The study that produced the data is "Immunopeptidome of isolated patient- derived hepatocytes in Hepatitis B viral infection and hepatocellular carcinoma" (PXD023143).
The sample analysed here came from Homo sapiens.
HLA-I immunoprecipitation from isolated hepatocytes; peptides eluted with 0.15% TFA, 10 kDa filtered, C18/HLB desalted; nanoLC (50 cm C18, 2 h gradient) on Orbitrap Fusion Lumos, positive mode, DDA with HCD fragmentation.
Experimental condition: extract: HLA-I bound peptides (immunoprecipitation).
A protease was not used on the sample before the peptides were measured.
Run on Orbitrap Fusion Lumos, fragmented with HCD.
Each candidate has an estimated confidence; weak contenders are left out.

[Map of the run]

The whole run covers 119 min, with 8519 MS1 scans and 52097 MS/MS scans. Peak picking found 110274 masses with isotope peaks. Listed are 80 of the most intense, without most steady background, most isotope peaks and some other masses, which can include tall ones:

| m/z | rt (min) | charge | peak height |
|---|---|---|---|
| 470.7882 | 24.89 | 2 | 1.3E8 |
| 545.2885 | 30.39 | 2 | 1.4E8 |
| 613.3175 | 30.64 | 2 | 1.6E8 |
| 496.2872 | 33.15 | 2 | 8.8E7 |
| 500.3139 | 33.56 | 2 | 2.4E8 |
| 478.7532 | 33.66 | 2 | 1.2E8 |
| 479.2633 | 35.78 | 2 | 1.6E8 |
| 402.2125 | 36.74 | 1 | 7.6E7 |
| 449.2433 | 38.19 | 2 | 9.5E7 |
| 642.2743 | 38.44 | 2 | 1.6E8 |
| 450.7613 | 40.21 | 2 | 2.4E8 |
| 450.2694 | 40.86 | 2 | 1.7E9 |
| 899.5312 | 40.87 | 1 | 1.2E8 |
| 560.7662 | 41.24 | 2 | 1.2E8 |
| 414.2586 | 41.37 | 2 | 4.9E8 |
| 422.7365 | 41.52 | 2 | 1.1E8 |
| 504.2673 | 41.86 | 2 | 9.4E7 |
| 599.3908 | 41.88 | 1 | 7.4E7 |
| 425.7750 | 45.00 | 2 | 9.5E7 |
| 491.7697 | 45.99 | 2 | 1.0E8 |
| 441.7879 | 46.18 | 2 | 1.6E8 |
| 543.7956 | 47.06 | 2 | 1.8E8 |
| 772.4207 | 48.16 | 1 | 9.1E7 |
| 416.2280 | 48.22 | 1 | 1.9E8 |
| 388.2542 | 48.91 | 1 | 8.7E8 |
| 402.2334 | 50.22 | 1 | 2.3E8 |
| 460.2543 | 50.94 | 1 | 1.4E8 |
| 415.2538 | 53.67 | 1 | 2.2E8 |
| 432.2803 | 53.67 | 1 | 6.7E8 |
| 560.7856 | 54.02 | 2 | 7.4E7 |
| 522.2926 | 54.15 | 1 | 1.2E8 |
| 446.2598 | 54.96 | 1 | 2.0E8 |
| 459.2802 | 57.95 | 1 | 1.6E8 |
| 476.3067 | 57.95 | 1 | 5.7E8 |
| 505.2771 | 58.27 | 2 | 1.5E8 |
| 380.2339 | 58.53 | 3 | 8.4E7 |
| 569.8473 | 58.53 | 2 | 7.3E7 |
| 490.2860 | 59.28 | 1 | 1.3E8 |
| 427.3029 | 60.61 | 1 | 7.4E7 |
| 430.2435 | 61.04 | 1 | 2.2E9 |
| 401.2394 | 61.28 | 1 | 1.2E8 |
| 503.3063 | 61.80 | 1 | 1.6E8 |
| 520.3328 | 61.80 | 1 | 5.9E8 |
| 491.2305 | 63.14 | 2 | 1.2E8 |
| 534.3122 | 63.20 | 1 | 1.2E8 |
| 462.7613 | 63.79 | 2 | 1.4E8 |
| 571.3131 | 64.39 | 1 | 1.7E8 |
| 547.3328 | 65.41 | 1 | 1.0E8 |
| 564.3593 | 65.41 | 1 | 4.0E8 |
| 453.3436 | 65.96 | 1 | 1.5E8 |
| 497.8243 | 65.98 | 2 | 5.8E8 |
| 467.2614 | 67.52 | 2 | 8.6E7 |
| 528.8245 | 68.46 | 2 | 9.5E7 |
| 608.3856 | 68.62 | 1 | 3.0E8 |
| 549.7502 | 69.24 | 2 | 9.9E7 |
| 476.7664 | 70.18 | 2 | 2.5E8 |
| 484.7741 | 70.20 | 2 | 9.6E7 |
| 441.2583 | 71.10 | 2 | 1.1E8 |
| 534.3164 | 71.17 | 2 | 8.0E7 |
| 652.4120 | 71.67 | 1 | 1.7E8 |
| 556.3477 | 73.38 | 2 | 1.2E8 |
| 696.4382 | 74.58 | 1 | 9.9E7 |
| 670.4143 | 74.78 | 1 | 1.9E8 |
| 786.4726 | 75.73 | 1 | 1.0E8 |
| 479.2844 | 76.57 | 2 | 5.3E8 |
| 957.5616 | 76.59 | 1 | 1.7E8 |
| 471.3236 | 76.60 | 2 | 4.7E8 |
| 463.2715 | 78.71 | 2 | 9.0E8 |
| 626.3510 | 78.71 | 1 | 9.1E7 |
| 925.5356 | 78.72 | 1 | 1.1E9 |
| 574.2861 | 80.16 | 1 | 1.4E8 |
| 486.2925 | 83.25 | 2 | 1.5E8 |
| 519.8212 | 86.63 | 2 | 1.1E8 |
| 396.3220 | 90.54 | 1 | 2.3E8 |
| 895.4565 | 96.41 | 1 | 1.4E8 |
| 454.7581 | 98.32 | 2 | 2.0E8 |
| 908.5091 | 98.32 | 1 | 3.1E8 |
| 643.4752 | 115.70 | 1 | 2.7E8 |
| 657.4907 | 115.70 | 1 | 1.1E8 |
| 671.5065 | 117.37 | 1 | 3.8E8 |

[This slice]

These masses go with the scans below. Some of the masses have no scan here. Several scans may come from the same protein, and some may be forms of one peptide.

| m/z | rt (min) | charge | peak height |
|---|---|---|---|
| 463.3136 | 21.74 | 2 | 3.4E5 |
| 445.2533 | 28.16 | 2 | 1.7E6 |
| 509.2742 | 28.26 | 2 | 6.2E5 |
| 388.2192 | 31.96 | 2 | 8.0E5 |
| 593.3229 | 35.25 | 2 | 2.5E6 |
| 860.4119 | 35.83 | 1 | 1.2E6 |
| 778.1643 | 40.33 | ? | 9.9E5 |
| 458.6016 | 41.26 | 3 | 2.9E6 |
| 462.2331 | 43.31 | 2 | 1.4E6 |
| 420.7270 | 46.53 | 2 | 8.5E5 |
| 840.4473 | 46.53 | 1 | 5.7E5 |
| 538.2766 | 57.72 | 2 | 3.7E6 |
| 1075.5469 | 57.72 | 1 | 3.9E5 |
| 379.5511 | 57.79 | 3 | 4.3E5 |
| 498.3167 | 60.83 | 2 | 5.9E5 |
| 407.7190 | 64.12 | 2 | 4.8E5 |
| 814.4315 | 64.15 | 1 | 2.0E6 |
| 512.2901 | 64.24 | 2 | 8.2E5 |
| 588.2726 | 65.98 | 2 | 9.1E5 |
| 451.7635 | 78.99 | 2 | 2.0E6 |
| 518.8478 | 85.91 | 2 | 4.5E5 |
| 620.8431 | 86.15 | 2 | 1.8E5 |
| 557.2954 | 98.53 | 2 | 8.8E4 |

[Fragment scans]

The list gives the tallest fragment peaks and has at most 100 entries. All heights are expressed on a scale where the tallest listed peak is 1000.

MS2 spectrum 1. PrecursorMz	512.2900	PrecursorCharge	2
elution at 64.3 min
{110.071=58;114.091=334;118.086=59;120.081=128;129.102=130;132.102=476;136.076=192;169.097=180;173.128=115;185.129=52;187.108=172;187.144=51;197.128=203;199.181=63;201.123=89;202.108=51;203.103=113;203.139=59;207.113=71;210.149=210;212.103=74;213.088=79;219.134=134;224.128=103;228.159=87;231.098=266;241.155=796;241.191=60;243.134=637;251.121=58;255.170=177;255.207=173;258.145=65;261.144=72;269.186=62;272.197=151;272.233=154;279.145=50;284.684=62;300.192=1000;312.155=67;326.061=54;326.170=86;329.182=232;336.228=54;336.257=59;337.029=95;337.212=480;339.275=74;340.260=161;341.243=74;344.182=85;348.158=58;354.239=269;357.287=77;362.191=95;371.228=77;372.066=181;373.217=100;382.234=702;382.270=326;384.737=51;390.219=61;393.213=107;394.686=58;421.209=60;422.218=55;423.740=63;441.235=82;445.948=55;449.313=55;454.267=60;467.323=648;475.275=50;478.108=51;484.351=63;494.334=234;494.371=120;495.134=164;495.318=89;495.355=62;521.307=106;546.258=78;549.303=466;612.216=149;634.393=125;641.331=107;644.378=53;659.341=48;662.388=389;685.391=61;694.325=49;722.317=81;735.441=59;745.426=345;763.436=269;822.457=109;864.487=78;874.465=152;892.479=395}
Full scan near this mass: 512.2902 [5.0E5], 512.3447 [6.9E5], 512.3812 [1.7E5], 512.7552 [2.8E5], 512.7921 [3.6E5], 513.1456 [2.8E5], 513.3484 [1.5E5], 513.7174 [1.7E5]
Call: KYTGVLTEL (0.99)
Protein: Glycine dehydrogenase (decarboxylating), mitochondrial (GLDC, P23378)
Fragment annotation:
ion	m/z
y2-H2O	243.134
y1	132.102
b5	549.303
b8	892.479
b6	662.388
b7-H2O	745.426
y1-H2O	114.091
b7	763.436
Y immonium	136.076
b8-H2O	874.465
a6	634.393
b3	393.213
a5	521.307
b7-H2O++	373.217
y3	362.191
y3-H2O	344.182
a8	864.487
internal TGVL	371.228
y2	261.144
internal TGV	258.145
internal YTGV	421.209
a7	735.441
b6-H2O	644.378
y4	475.275

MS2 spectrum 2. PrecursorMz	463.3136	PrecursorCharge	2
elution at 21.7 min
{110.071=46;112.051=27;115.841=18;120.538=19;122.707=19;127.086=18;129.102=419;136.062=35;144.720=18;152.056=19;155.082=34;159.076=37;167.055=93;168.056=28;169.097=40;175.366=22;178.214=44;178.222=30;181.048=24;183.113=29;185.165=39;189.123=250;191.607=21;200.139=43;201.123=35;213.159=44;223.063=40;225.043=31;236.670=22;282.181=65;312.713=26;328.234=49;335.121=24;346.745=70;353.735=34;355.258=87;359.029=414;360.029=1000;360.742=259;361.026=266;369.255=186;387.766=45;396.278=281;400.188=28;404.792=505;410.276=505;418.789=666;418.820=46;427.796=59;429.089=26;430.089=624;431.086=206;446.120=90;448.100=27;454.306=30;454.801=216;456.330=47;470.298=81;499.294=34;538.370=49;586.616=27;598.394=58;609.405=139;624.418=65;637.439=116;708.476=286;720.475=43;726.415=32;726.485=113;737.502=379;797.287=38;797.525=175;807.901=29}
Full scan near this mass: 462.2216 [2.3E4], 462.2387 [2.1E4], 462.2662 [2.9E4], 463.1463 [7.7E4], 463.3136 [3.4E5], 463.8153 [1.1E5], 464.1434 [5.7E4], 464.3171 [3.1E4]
Call: KAKKPALVA (0.99)
Protein: Elongation factor 1-delta (EEF1D, P29692) (or a close relative)
Fragment annotation:
ion	m/z
b8++	418.789
b8-NH3++	410.276
b7	737.502
b7-NH3++	360.742
y2	189.123
precursor-NH3++	454.801
b7++	369.255
y8	797.525
y7	726.485
y5	470.298
internal PAL	282.181
b6	624.418
y6	598.394
b3	328.234
b4	456.330
b7-NH3	720.475
b2	200.139
precursor-H2O++	454.306
b2-NH3	183.113
b6++	312.713

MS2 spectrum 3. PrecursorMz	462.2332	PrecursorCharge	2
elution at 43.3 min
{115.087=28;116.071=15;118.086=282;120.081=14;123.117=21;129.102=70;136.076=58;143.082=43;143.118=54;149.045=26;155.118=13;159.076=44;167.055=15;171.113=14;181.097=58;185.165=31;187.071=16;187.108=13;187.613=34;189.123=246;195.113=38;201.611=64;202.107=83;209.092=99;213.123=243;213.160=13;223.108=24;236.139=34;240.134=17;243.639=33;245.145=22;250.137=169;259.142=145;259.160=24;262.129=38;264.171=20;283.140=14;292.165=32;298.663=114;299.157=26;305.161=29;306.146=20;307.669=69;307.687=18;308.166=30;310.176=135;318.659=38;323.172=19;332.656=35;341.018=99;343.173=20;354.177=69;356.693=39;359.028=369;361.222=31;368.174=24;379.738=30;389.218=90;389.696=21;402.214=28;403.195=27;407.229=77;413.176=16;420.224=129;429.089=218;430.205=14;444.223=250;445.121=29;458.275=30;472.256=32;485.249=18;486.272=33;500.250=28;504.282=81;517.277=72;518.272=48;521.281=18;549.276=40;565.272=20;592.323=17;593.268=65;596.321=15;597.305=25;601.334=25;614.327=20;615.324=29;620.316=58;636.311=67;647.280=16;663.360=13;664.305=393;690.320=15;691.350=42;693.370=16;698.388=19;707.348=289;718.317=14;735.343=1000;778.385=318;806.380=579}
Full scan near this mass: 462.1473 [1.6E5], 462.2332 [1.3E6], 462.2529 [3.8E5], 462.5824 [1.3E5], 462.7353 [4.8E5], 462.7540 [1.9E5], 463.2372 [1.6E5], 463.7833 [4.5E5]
Call: DARSYAAAV (0.99)
Protein: Phosphatidylinositol-3,5-bisphosphate 3-phosphatase MTMR3 (MTMR3, Q13615)
Fragment annotation:
ion	m/z
b7	735.343
b8	806.380
b6	664.305
a8	778.385
a7	707.348
y1	118.086
y2	189.123
a6	636.311
b5	593.268
Y immonium	136.076
a2	159.076
b6++	332.656
b7++	368.174
a5	565.272
internal YAA	306.146
b3	343.173
b4-NH3	413.176
b2	187.071
b6-NH3	647.280
y2-H2O	171.113
b4	430.205
b7-NH3	718.317

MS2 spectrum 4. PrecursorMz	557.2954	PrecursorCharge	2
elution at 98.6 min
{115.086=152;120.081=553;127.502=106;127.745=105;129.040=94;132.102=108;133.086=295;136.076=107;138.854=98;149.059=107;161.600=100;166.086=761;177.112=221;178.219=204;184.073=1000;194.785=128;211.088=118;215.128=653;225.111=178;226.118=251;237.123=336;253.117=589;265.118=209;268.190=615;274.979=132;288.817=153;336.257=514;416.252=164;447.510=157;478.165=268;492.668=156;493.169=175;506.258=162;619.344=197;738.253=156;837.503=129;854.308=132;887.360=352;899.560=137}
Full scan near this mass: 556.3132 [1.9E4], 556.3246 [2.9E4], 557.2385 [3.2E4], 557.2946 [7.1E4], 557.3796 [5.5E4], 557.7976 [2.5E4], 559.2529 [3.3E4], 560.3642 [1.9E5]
Call: TYIQILESF (0.99)
Protein: Fanconi anemia group M protein (FANCM, Q8IYD8)
Fragment annotation:
ion	m/z
y1	166.086
y2	253.117
F immonium	120.081
a2	237.123
b2	265.118
b5	619.344
b4	506.258
Y immonium	136.076

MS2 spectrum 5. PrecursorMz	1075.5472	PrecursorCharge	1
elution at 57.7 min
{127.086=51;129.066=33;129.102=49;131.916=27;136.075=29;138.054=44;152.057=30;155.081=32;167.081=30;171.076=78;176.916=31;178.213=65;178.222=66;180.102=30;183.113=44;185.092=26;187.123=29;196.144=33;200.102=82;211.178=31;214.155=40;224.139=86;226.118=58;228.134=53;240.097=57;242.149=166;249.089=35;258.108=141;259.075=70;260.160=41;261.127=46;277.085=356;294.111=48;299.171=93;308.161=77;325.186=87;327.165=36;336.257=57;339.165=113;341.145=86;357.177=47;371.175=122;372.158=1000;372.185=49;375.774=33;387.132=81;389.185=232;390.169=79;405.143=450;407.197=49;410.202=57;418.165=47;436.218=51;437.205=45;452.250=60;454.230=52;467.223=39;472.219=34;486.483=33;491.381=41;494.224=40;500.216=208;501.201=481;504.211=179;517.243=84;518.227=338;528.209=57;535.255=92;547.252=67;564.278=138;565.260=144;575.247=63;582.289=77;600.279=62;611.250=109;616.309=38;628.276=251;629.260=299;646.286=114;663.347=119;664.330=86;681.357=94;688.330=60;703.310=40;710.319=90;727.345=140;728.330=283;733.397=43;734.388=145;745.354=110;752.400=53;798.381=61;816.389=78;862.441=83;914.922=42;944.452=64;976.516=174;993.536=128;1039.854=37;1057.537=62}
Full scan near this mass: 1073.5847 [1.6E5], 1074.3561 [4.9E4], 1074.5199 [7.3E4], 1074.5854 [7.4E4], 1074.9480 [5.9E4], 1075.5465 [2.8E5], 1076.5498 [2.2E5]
Call: QLM(+15.99)EQVAQL (0.99)
Protein: Dynactin subunit 1 (DCTN1, Q14203)
Fragment annotation:
ion	m/z
internal LM(+15.99)E-H2O	372.158
b4-NH3	501.201
internal M(+15.99)EQ	405.143
b4	518.227
b5-NH3	629.260
b6-NH3	728.330
b5-H2O	628.276
b3	389.185
b4-H2O	500.216
internal M(+15.99)EQV	504.211
b2	242.149
b6-H2O	727.345
b5	646.286
internal EQV-H2O	339.165
b6	745.354
b6-CH4SO	681.357
internal QVA	299.171
b3-CH4SO	325.186
internal M(+15.99)EQ-H2O	387.132
internal LM(+15.99)E	390.169
b7	816.389
b5-CH4SO	582.289
b8	944.452
precursor-H2O	1057.537
b7-H2O	798.381
b4-CH4SO	454.230
internal EQV	357.177
y2	260.160
a2	214.155

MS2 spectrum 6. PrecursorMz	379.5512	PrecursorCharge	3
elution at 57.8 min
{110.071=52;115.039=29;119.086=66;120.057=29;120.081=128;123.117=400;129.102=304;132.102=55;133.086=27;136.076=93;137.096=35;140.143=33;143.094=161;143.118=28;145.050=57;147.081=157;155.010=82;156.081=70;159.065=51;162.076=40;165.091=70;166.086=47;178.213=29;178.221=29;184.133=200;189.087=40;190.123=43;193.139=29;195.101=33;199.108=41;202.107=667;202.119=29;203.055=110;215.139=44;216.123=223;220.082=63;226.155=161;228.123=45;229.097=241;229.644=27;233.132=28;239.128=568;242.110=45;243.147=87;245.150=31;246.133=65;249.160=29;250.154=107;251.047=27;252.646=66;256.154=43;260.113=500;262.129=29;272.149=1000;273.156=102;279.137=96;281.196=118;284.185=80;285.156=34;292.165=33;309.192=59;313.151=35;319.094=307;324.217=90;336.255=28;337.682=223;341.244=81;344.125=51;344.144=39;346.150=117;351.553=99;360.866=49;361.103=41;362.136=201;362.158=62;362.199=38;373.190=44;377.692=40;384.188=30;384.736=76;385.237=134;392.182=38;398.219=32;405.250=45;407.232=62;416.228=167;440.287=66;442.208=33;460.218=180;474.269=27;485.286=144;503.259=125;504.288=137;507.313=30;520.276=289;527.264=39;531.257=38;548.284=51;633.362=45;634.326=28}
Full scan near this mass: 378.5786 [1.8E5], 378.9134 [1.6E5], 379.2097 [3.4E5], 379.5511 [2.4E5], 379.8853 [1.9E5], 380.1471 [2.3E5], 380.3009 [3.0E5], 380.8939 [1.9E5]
Call: KYLDIPKM(+15.99)L (0.90)
Protein: Alpha-actinin-1 (ACTN1, P12814) (or a close relative)
Fragment annotation:
ion	m/z
b4	520.276
y4	504.288
y2	279.137
Y immonium	136.076
y4-CH4SO	440.287
y4++	252.646
y3	407.232
y5++	309.192
y1	132.102
b3	405.250
b5	633.362
y2-CH4SO	215.139
b2	292.165

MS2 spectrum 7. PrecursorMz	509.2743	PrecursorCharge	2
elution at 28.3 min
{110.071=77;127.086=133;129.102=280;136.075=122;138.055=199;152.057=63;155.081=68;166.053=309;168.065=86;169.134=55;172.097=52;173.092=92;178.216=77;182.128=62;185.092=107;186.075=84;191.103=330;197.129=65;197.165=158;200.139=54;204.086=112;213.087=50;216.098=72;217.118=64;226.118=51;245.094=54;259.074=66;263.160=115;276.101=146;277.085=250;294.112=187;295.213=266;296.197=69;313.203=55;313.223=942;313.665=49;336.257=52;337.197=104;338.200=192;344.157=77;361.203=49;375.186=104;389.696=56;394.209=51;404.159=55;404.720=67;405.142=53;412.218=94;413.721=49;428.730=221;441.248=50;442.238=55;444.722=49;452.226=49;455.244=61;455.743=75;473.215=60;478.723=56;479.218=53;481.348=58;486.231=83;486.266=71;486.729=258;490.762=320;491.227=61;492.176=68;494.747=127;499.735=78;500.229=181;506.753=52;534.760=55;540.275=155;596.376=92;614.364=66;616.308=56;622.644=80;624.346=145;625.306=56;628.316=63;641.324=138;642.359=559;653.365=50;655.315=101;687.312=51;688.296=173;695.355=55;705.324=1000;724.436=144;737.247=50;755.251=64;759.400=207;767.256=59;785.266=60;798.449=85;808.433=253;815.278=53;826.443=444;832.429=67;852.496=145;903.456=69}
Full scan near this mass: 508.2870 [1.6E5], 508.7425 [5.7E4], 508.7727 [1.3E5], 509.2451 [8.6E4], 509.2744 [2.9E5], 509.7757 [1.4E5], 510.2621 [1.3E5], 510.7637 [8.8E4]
Call: KAIPVSQQM(+15.99) (0.99)
Protein: Calpastatin (CAST, P20810)
Fragment annotation:
ion	m/z
y6	705.324
b3	313.223
y1	166.053
b3-H2O	295.213
y2-NH3	277.085
y2	294.112
y6-NH3	688.296
internal PVSQQ	540.275
y2-H2O	276.101
b8	852.496
b7	724.436
y6-CH4SO	641.324
internal PVSQ	412.218
b6	596.376
internal SQQ	344.157
b3-NH3	296.197
y4-NH3	492.176
b4-NH3++	197.129
b2-H2O	182.128
y3-H2O	404.159
b2	200.139
y3-NH3	405.142
y6-H2O	687.312

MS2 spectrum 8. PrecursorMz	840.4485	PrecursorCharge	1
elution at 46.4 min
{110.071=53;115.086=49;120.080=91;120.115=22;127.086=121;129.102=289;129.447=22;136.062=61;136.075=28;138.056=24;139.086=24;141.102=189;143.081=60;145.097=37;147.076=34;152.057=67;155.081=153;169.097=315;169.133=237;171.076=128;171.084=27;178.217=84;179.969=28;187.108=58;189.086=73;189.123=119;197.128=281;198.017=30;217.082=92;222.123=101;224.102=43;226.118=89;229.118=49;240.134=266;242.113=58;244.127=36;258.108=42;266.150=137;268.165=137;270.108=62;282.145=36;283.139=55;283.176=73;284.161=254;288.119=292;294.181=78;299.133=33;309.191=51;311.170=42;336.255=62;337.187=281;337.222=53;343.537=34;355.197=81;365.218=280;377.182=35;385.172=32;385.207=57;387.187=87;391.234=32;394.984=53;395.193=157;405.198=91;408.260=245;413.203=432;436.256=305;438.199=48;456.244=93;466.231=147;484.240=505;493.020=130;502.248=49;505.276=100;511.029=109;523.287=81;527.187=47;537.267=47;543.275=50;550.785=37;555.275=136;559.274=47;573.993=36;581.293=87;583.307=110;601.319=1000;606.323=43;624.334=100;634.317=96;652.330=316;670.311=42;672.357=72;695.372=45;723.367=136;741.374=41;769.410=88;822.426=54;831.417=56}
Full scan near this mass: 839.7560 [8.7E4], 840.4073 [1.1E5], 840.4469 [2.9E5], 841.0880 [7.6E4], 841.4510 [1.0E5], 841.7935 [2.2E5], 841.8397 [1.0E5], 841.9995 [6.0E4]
Call: APAPVSEAV (0.99)
Protein: Calpastatin (CAST, P20810)
Fragment annotation:
ion	m/z
y6	601.319
internal PVSEA	484.240
internal PVSE	413.203
b7	652.330
b2	169.097
b5	436.256
internal SEA	288.119
b4	337.187
internal PAPV	365.218
b3	240.134
internal PVS	284.161
a5	408.260
a2	141.102
internal APV	268.165
internal PAP	266.150
b8	723.367
y2	189.123
y6-H2O	583.307
b6-H2O	505.276
a7	624.334
b7-H2O	634.317
y4	405.198
y8	769.410
y4-H2O	387.187
internal PAPVSE	581.293
internal APVS	355.197
b6	523.287
y7	672.357
internal SEA-H2O	270.108
a4	309.191
a8	695.372

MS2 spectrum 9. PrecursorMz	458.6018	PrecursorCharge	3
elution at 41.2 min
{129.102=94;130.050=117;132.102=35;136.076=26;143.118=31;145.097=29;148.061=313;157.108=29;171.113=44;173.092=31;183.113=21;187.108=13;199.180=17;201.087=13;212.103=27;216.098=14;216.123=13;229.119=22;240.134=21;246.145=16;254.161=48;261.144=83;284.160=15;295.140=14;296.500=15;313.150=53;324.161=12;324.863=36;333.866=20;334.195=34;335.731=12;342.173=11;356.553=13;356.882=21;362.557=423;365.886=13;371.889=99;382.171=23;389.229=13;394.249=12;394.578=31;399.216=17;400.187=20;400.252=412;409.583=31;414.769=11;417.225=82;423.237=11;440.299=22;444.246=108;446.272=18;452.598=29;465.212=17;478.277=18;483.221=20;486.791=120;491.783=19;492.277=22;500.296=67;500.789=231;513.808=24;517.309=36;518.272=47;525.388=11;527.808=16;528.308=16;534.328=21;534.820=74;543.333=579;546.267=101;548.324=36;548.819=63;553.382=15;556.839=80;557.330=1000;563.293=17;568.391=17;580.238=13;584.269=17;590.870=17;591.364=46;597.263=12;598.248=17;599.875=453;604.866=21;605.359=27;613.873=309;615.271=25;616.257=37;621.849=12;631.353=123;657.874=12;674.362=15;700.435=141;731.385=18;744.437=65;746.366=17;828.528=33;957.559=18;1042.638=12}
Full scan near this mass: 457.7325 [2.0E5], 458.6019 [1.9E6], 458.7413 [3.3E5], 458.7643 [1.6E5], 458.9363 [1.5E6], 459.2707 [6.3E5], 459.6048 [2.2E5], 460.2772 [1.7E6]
Call: RPYEKGRLIIE (0.99)
Protein: DnaJ homolog subfamily A member 1 (DNAJA1, P31689)
Fragment annotation:
ion	m/z
b9++	557.330
y1	148.061
b10++	613.873
b8++	500.789
y6	700.435
y1-H2O	130.050
b7++	444.246
b4	546.267
y2	261.144
b3	417.225
b9-NH3++	548.819
b2	254.161
a4	518.272
b9-H2O++	548.324
y7	828.528
precursor-H2O+++	452.598
b10-NH3++	605.359
Y immonium	136.076
internal GRLI	440.299
b8-NH3++	492.277
b10-H2O++	604.866
b8-H2O++	491.783
b6	731.385
b3-H2O	399.216
b5	674.362
a3	389.229
y7++	414.769

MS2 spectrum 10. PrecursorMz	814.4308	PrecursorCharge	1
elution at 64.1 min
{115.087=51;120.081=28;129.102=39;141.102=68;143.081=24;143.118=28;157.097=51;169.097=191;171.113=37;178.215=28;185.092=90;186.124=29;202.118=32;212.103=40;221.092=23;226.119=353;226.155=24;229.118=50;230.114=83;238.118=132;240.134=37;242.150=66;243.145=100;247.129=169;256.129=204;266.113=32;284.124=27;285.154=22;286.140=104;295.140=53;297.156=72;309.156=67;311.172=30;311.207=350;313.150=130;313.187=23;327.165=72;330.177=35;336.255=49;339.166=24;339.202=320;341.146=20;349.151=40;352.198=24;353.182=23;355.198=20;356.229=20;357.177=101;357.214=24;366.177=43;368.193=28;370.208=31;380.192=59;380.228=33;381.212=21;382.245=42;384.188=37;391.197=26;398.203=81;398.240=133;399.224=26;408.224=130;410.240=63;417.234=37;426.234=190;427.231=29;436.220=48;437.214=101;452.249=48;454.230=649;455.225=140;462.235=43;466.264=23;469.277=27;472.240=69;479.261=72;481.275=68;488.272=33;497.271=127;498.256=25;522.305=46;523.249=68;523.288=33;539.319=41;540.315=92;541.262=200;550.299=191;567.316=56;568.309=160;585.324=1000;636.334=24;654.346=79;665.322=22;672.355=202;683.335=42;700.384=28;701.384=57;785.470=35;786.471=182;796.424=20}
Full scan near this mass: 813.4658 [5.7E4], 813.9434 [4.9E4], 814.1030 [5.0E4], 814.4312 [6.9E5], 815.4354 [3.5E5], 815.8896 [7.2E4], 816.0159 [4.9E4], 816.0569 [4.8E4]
Call: AASPAGLDL (0.99)
Protein: Zinc finger and BTB domain-containing protein 7B (ZBTB7B, O15156)
Fragment annotation:
ion	m/z
y6	585.324
internal PAGLD	454.230
internal PAG	226.119
internal PAGL	339.202
internal ASP	256.129
y7	672.355
b7-H2O	550.299
y2	247.129
b7	568.309
b6	455.225
internal ASP-H2O	238.118
internal SPAG	313.150
internal GLD	286.140
internal AGLD	357.177
b6-H2O	437.214
a7	540.315
b3	230.114
b5	398.203
y7-H2O	654.346
b4	327.165
b4-H2O	309.156
internal AGL	242.150
b5-H2O	380.192
y6-H2O	567.316
a2	115.087
y2-H2O	229.118
b8	683.335
y4	417.234
y5	488.272
a3	202.118
a5	370.208
a6	427.231
y4-H2O	399.224
b2	143.081
b8-H2O	665.322
precursor-H2O	796.424

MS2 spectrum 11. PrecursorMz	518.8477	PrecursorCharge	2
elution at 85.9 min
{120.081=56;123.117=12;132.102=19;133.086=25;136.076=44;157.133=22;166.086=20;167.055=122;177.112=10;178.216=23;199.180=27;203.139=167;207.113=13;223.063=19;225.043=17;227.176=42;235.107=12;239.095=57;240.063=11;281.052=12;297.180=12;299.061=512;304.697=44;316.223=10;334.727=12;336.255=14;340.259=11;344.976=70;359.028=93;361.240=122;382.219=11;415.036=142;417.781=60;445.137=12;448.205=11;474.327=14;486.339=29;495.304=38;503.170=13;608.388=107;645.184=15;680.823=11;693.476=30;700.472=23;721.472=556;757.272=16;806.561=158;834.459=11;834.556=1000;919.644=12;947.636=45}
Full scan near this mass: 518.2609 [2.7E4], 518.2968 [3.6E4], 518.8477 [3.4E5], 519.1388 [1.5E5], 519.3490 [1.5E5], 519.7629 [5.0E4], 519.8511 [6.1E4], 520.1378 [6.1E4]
Call: RPQILLLLA (0.98)
Protein: Transforming growth factor beta activator LRRC32 (LRRC32, Q14392)
Fragment annotation:
ion	m/z
b7	834.556
b6	721.472
y2	203.139
a7	806.561
b6++	361.240
b5	608.388
b7++	417.781
b8	947.636
b5++	304.697
internal IL	227.176
b4	495.304
a6	693.476
internal IL-CO	199.180
b8++	474.327
a8	919.644
b3	382.219
internal ILL	340.259
y3	316.223

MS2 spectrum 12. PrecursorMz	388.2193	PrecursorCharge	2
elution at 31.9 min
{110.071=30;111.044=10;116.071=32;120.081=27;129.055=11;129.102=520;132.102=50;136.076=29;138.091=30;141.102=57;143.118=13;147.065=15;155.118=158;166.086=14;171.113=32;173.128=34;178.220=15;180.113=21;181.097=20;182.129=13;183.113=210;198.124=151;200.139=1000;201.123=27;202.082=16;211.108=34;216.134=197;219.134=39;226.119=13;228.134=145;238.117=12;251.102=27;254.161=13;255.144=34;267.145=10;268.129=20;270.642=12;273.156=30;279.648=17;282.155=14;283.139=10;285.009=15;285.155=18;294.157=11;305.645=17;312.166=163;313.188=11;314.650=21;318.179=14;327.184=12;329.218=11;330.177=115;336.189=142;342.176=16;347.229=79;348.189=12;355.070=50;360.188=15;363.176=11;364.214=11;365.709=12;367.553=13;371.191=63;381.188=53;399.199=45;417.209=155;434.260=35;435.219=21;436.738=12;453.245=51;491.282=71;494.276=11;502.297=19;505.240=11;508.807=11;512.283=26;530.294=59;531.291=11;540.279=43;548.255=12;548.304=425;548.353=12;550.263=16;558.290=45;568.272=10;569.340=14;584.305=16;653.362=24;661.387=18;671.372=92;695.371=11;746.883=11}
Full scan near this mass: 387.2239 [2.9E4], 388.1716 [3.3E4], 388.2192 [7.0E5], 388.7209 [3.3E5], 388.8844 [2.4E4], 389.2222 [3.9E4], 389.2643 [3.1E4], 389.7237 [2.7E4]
Call: NLGGSKSI (0.99)
Protein: Keratin, type II cytoskeletal 1 (KRT1, P04264) (or a close relative), a common contaminant
Fragment annotation:
ion	m/z
a2	200.139
y6	548.304
b2	228.134
internal GGSK	330.177
y3	347.229
y5	491.282
y6-H2O	530.294
y1	132.102
b6-NH3	540.279
y2	219.134
y4	434.260
b2-NH3	211.108
internal GSK-H2O	255.144
internal GSK	273.156
y2-H2O	201.123
b3-NH3	268.129
b3	285.155
y7	661.387
b4	342.176
internal GGS	202.082
internal GSKS	360.188
b6-NH3++	270.642
y3-H2O	329.218
b3-H2O	267.145

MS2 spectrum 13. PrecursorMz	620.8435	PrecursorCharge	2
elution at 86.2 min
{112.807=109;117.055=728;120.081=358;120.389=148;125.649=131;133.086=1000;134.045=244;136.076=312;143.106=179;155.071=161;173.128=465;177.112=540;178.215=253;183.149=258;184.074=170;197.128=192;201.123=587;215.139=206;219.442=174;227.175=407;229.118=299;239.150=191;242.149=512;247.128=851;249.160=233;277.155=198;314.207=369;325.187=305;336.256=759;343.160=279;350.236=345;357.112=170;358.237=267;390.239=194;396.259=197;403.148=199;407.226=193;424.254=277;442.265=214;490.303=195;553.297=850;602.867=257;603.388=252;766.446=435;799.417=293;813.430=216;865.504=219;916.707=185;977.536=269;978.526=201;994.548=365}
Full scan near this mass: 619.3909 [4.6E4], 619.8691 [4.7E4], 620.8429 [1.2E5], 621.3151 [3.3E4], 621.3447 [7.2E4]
Call: SLLQPLNVEID (0.98)
Protein: Keratin, type II cytoskeletal 1 (KRT1, P04264) (or a close relative), a common contaminant
Fragment annotation:
ion	m/z
y2	247.128
internal PLNVE	553.297
b2	201.123
a2	173.128
b7	766.446
b3	314.207
b9	994.548
internal PLN	325.187
y2-H2O	229.118
y7	799.417
internal NVE	343.160
b4-H2O	424.254
b9-NH3	977.536
y1	134.045
b4	442.265

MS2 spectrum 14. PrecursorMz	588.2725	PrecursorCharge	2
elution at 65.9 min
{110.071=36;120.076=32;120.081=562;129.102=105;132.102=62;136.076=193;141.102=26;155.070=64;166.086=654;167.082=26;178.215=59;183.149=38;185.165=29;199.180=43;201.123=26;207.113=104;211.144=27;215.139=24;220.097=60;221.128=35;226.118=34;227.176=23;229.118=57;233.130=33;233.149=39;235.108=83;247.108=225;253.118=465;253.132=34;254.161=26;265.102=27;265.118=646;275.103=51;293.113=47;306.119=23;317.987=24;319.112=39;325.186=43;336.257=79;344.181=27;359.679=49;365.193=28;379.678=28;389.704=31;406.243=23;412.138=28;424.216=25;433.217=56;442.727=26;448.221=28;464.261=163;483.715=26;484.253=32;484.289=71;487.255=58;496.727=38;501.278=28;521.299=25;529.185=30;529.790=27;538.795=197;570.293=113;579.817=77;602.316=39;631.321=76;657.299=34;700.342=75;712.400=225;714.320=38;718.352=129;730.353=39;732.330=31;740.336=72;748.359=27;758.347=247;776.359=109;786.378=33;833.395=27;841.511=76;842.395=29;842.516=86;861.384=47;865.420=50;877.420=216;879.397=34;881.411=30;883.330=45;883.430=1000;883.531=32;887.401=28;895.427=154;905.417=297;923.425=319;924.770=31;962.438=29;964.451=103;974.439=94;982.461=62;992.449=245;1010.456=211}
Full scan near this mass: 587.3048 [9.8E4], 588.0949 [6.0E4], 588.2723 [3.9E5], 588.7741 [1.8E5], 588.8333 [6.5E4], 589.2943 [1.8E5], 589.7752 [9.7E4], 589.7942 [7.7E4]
Call: EYPRETFSF (0.99)
Protein: DENN domain-containing protein 2D (DENND2D, Q9H6A0)
Fragment annotation:
ion	m/z
y7	883.430
y1	166.086
a2	265.118
F immonium	120.081
y2	253.118
b7	923.425
b7-H2O	905.417
b6-H2O	758.347
b8-H2O	992.449
b8	1010.456
Y immonium	136.076
a7	895.427
internal PRETFS	718.352
b6	776.359
y2-H2O	235.108
internal PRETF	631.321
a8	982.461
y7-H2O++	433.217
b2-H2O	275.103
y7-H2O	865.420
b2	293.113
b8-H2O++	496.727
b5-H2O	657.299
y6	786.378
internal PRET	484.253
b6-H2O++	379.678
a6	748.359
internal PR	254.161

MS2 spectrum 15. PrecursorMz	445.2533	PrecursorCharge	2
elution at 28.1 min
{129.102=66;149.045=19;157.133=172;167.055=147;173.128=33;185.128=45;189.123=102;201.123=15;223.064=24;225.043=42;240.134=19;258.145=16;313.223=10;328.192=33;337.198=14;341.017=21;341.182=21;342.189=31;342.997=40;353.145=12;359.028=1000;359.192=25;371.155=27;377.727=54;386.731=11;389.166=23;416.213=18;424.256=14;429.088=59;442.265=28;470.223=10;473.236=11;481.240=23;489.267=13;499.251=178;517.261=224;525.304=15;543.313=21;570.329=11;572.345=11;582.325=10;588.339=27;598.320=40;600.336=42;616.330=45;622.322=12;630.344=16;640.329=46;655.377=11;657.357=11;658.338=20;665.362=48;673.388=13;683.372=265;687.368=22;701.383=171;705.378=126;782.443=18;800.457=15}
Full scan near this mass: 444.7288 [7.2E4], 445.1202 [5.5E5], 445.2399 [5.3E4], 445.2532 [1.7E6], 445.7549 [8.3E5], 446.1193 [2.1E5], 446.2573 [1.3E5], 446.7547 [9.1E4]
Call: AIKETGTVA (0.99)
Protein: G-protein coupled receptor-associated sorting protein 1 (GPRASP1, Q5JY77)
Fragment annotation:
ion	m/z
b7-H2O	683.372
a2	157.133
b7	701.383
y7	705.378
y2	189.123
b2	185.128
b6	600.336
b7-H2O++	342.189
b4	442.265
internal KET	359.192
internal ETGT	389.166
y7-H2O	687.368
b5	543.313
internal KET-H2O	341.182
internal GTV-H2O	240.134
internal KETG	416.213
b8-H2O	782.443
internal GTV	258.145
b8	800.457
b5-H2O	525.304
b4-H2O	424.256
a7	673.388
b6-H2O	582.325
b3	313.223

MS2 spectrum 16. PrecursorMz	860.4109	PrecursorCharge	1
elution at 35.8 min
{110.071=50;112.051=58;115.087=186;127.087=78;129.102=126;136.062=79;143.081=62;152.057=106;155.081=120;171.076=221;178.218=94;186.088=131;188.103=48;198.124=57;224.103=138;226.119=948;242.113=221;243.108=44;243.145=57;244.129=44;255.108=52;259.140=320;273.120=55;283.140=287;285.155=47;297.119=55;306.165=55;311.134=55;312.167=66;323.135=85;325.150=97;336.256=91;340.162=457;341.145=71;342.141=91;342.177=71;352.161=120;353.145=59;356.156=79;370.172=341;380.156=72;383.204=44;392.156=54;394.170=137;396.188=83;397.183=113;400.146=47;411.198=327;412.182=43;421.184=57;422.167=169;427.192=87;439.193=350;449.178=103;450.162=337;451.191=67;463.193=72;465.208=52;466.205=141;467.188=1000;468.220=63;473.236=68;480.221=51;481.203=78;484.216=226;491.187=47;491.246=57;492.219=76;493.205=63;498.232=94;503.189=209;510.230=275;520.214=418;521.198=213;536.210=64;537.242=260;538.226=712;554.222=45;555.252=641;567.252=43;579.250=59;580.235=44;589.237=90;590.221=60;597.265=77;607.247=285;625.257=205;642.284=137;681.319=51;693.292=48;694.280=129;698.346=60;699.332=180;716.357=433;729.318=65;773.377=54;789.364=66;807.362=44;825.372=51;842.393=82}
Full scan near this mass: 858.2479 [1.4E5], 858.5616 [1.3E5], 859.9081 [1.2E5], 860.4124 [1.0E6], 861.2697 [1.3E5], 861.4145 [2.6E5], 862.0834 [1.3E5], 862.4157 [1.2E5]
Call: SGPQNASSL (0.99)
Protein: Calpastatin (CAST, P20810)
Fragment annotation:
ion	m/z
b5-NH3	467.188
b6-NH3	538.226
b6	555.252
internal PQN	340.162
y7	716.357
b4	370.172
internal PQNA	411.198
internal GPQ	283.140
b6-H2O	537.242
b5	484.216
b3	242.113
b7-NH3	625.257
y7-NH3	699.332
b5-H2O	466.205
b7	642.284
b4-H2O	352.161
internal GPQN	397.183
internal PQNAS	498.232
precursor-H2O	842.393
a4	342.177
y5-H2O	473.236
b8	729.318
y7-H2O	698.346
b4-NH3	353.145
y5	491.246
internal NAS	273.120
y3	306.165
y8	773.377
internal NAS-H2O	255.108

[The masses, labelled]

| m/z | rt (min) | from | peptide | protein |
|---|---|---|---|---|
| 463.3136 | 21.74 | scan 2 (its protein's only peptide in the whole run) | KAKKPALVA | EEF1D (or a close relative) (rests on one peptide) |
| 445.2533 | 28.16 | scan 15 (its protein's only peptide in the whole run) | AIKETGTVA | GPRASP1 (rests on one peptide) |
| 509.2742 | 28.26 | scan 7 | KAIPVSQQM(+15.99) | CAST |
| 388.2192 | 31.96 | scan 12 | NLGGSKSI | KRT1 (or a close relative), a contaminant |
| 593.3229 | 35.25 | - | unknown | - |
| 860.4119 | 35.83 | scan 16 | SGPQNASSL | CAST |
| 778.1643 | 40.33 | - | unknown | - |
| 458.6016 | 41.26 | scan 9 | RPYEKGRLIIE | DNAJA1 |
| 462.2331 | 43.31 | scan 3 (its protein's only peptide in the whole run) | DARSYAAAV | MTMR3 (rests on one peptide) |
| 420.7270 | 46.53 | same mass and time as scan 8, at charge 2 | APAPVSEAV | CAST |
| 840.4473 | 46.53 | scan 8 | APAPVSEAV | CAST |
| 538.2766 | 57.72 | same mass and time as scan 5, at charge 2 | QLM(+15.99)EQVAQL | DCTN1 |
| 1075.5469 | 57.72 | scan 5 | QLM(+15.99)EQVAQL | DCTN1 |
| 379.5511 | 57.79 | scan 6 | KYLDIPKM(+15.99)L | ACTN1 (or a close relative) |
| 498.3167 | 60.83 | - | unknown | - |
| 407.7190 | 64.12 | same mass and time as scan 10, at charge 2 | AASPAGLDL | ZBTB7B |
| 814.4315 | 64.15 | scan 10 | AASPAGLDL | ZBTB7B |
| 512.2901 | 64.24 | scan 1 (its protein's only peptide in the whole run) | KYTGVLTEL | GLDC (rests on one peptide) |
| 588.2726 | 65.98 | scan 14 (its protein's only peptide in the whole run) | EYPRETFSF | DENND2D (rests on one peptide) |
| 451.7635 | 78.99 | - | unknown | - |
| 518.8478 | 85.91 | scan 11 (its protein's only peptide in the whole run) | RPQILLLLA | LRRC32 (rests on one peptide) |
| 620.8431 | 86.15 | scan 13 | SLLQPLNVEID | KRT1 (or a close relative), a contaminant |
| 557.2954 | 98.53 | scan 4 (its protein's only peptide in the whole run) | TYIQILESF | FANCM (rests on one peptide) |

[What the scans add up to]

- Scans 7, 8 and 16: 3 peptides of Calpastatin (CAST, P20810). These scans cover residues 7-15, 399-407 and 520-528 of its 708 residues.
- Scans 12 and 13: 2 peptides of Keratin, type II cytoskeletal 1 (KRT1, P04264), a common contaminant. These scans cover residues 69-76 and 160-170 of its 644 residues. 1 of the peptides could also come from a close relative.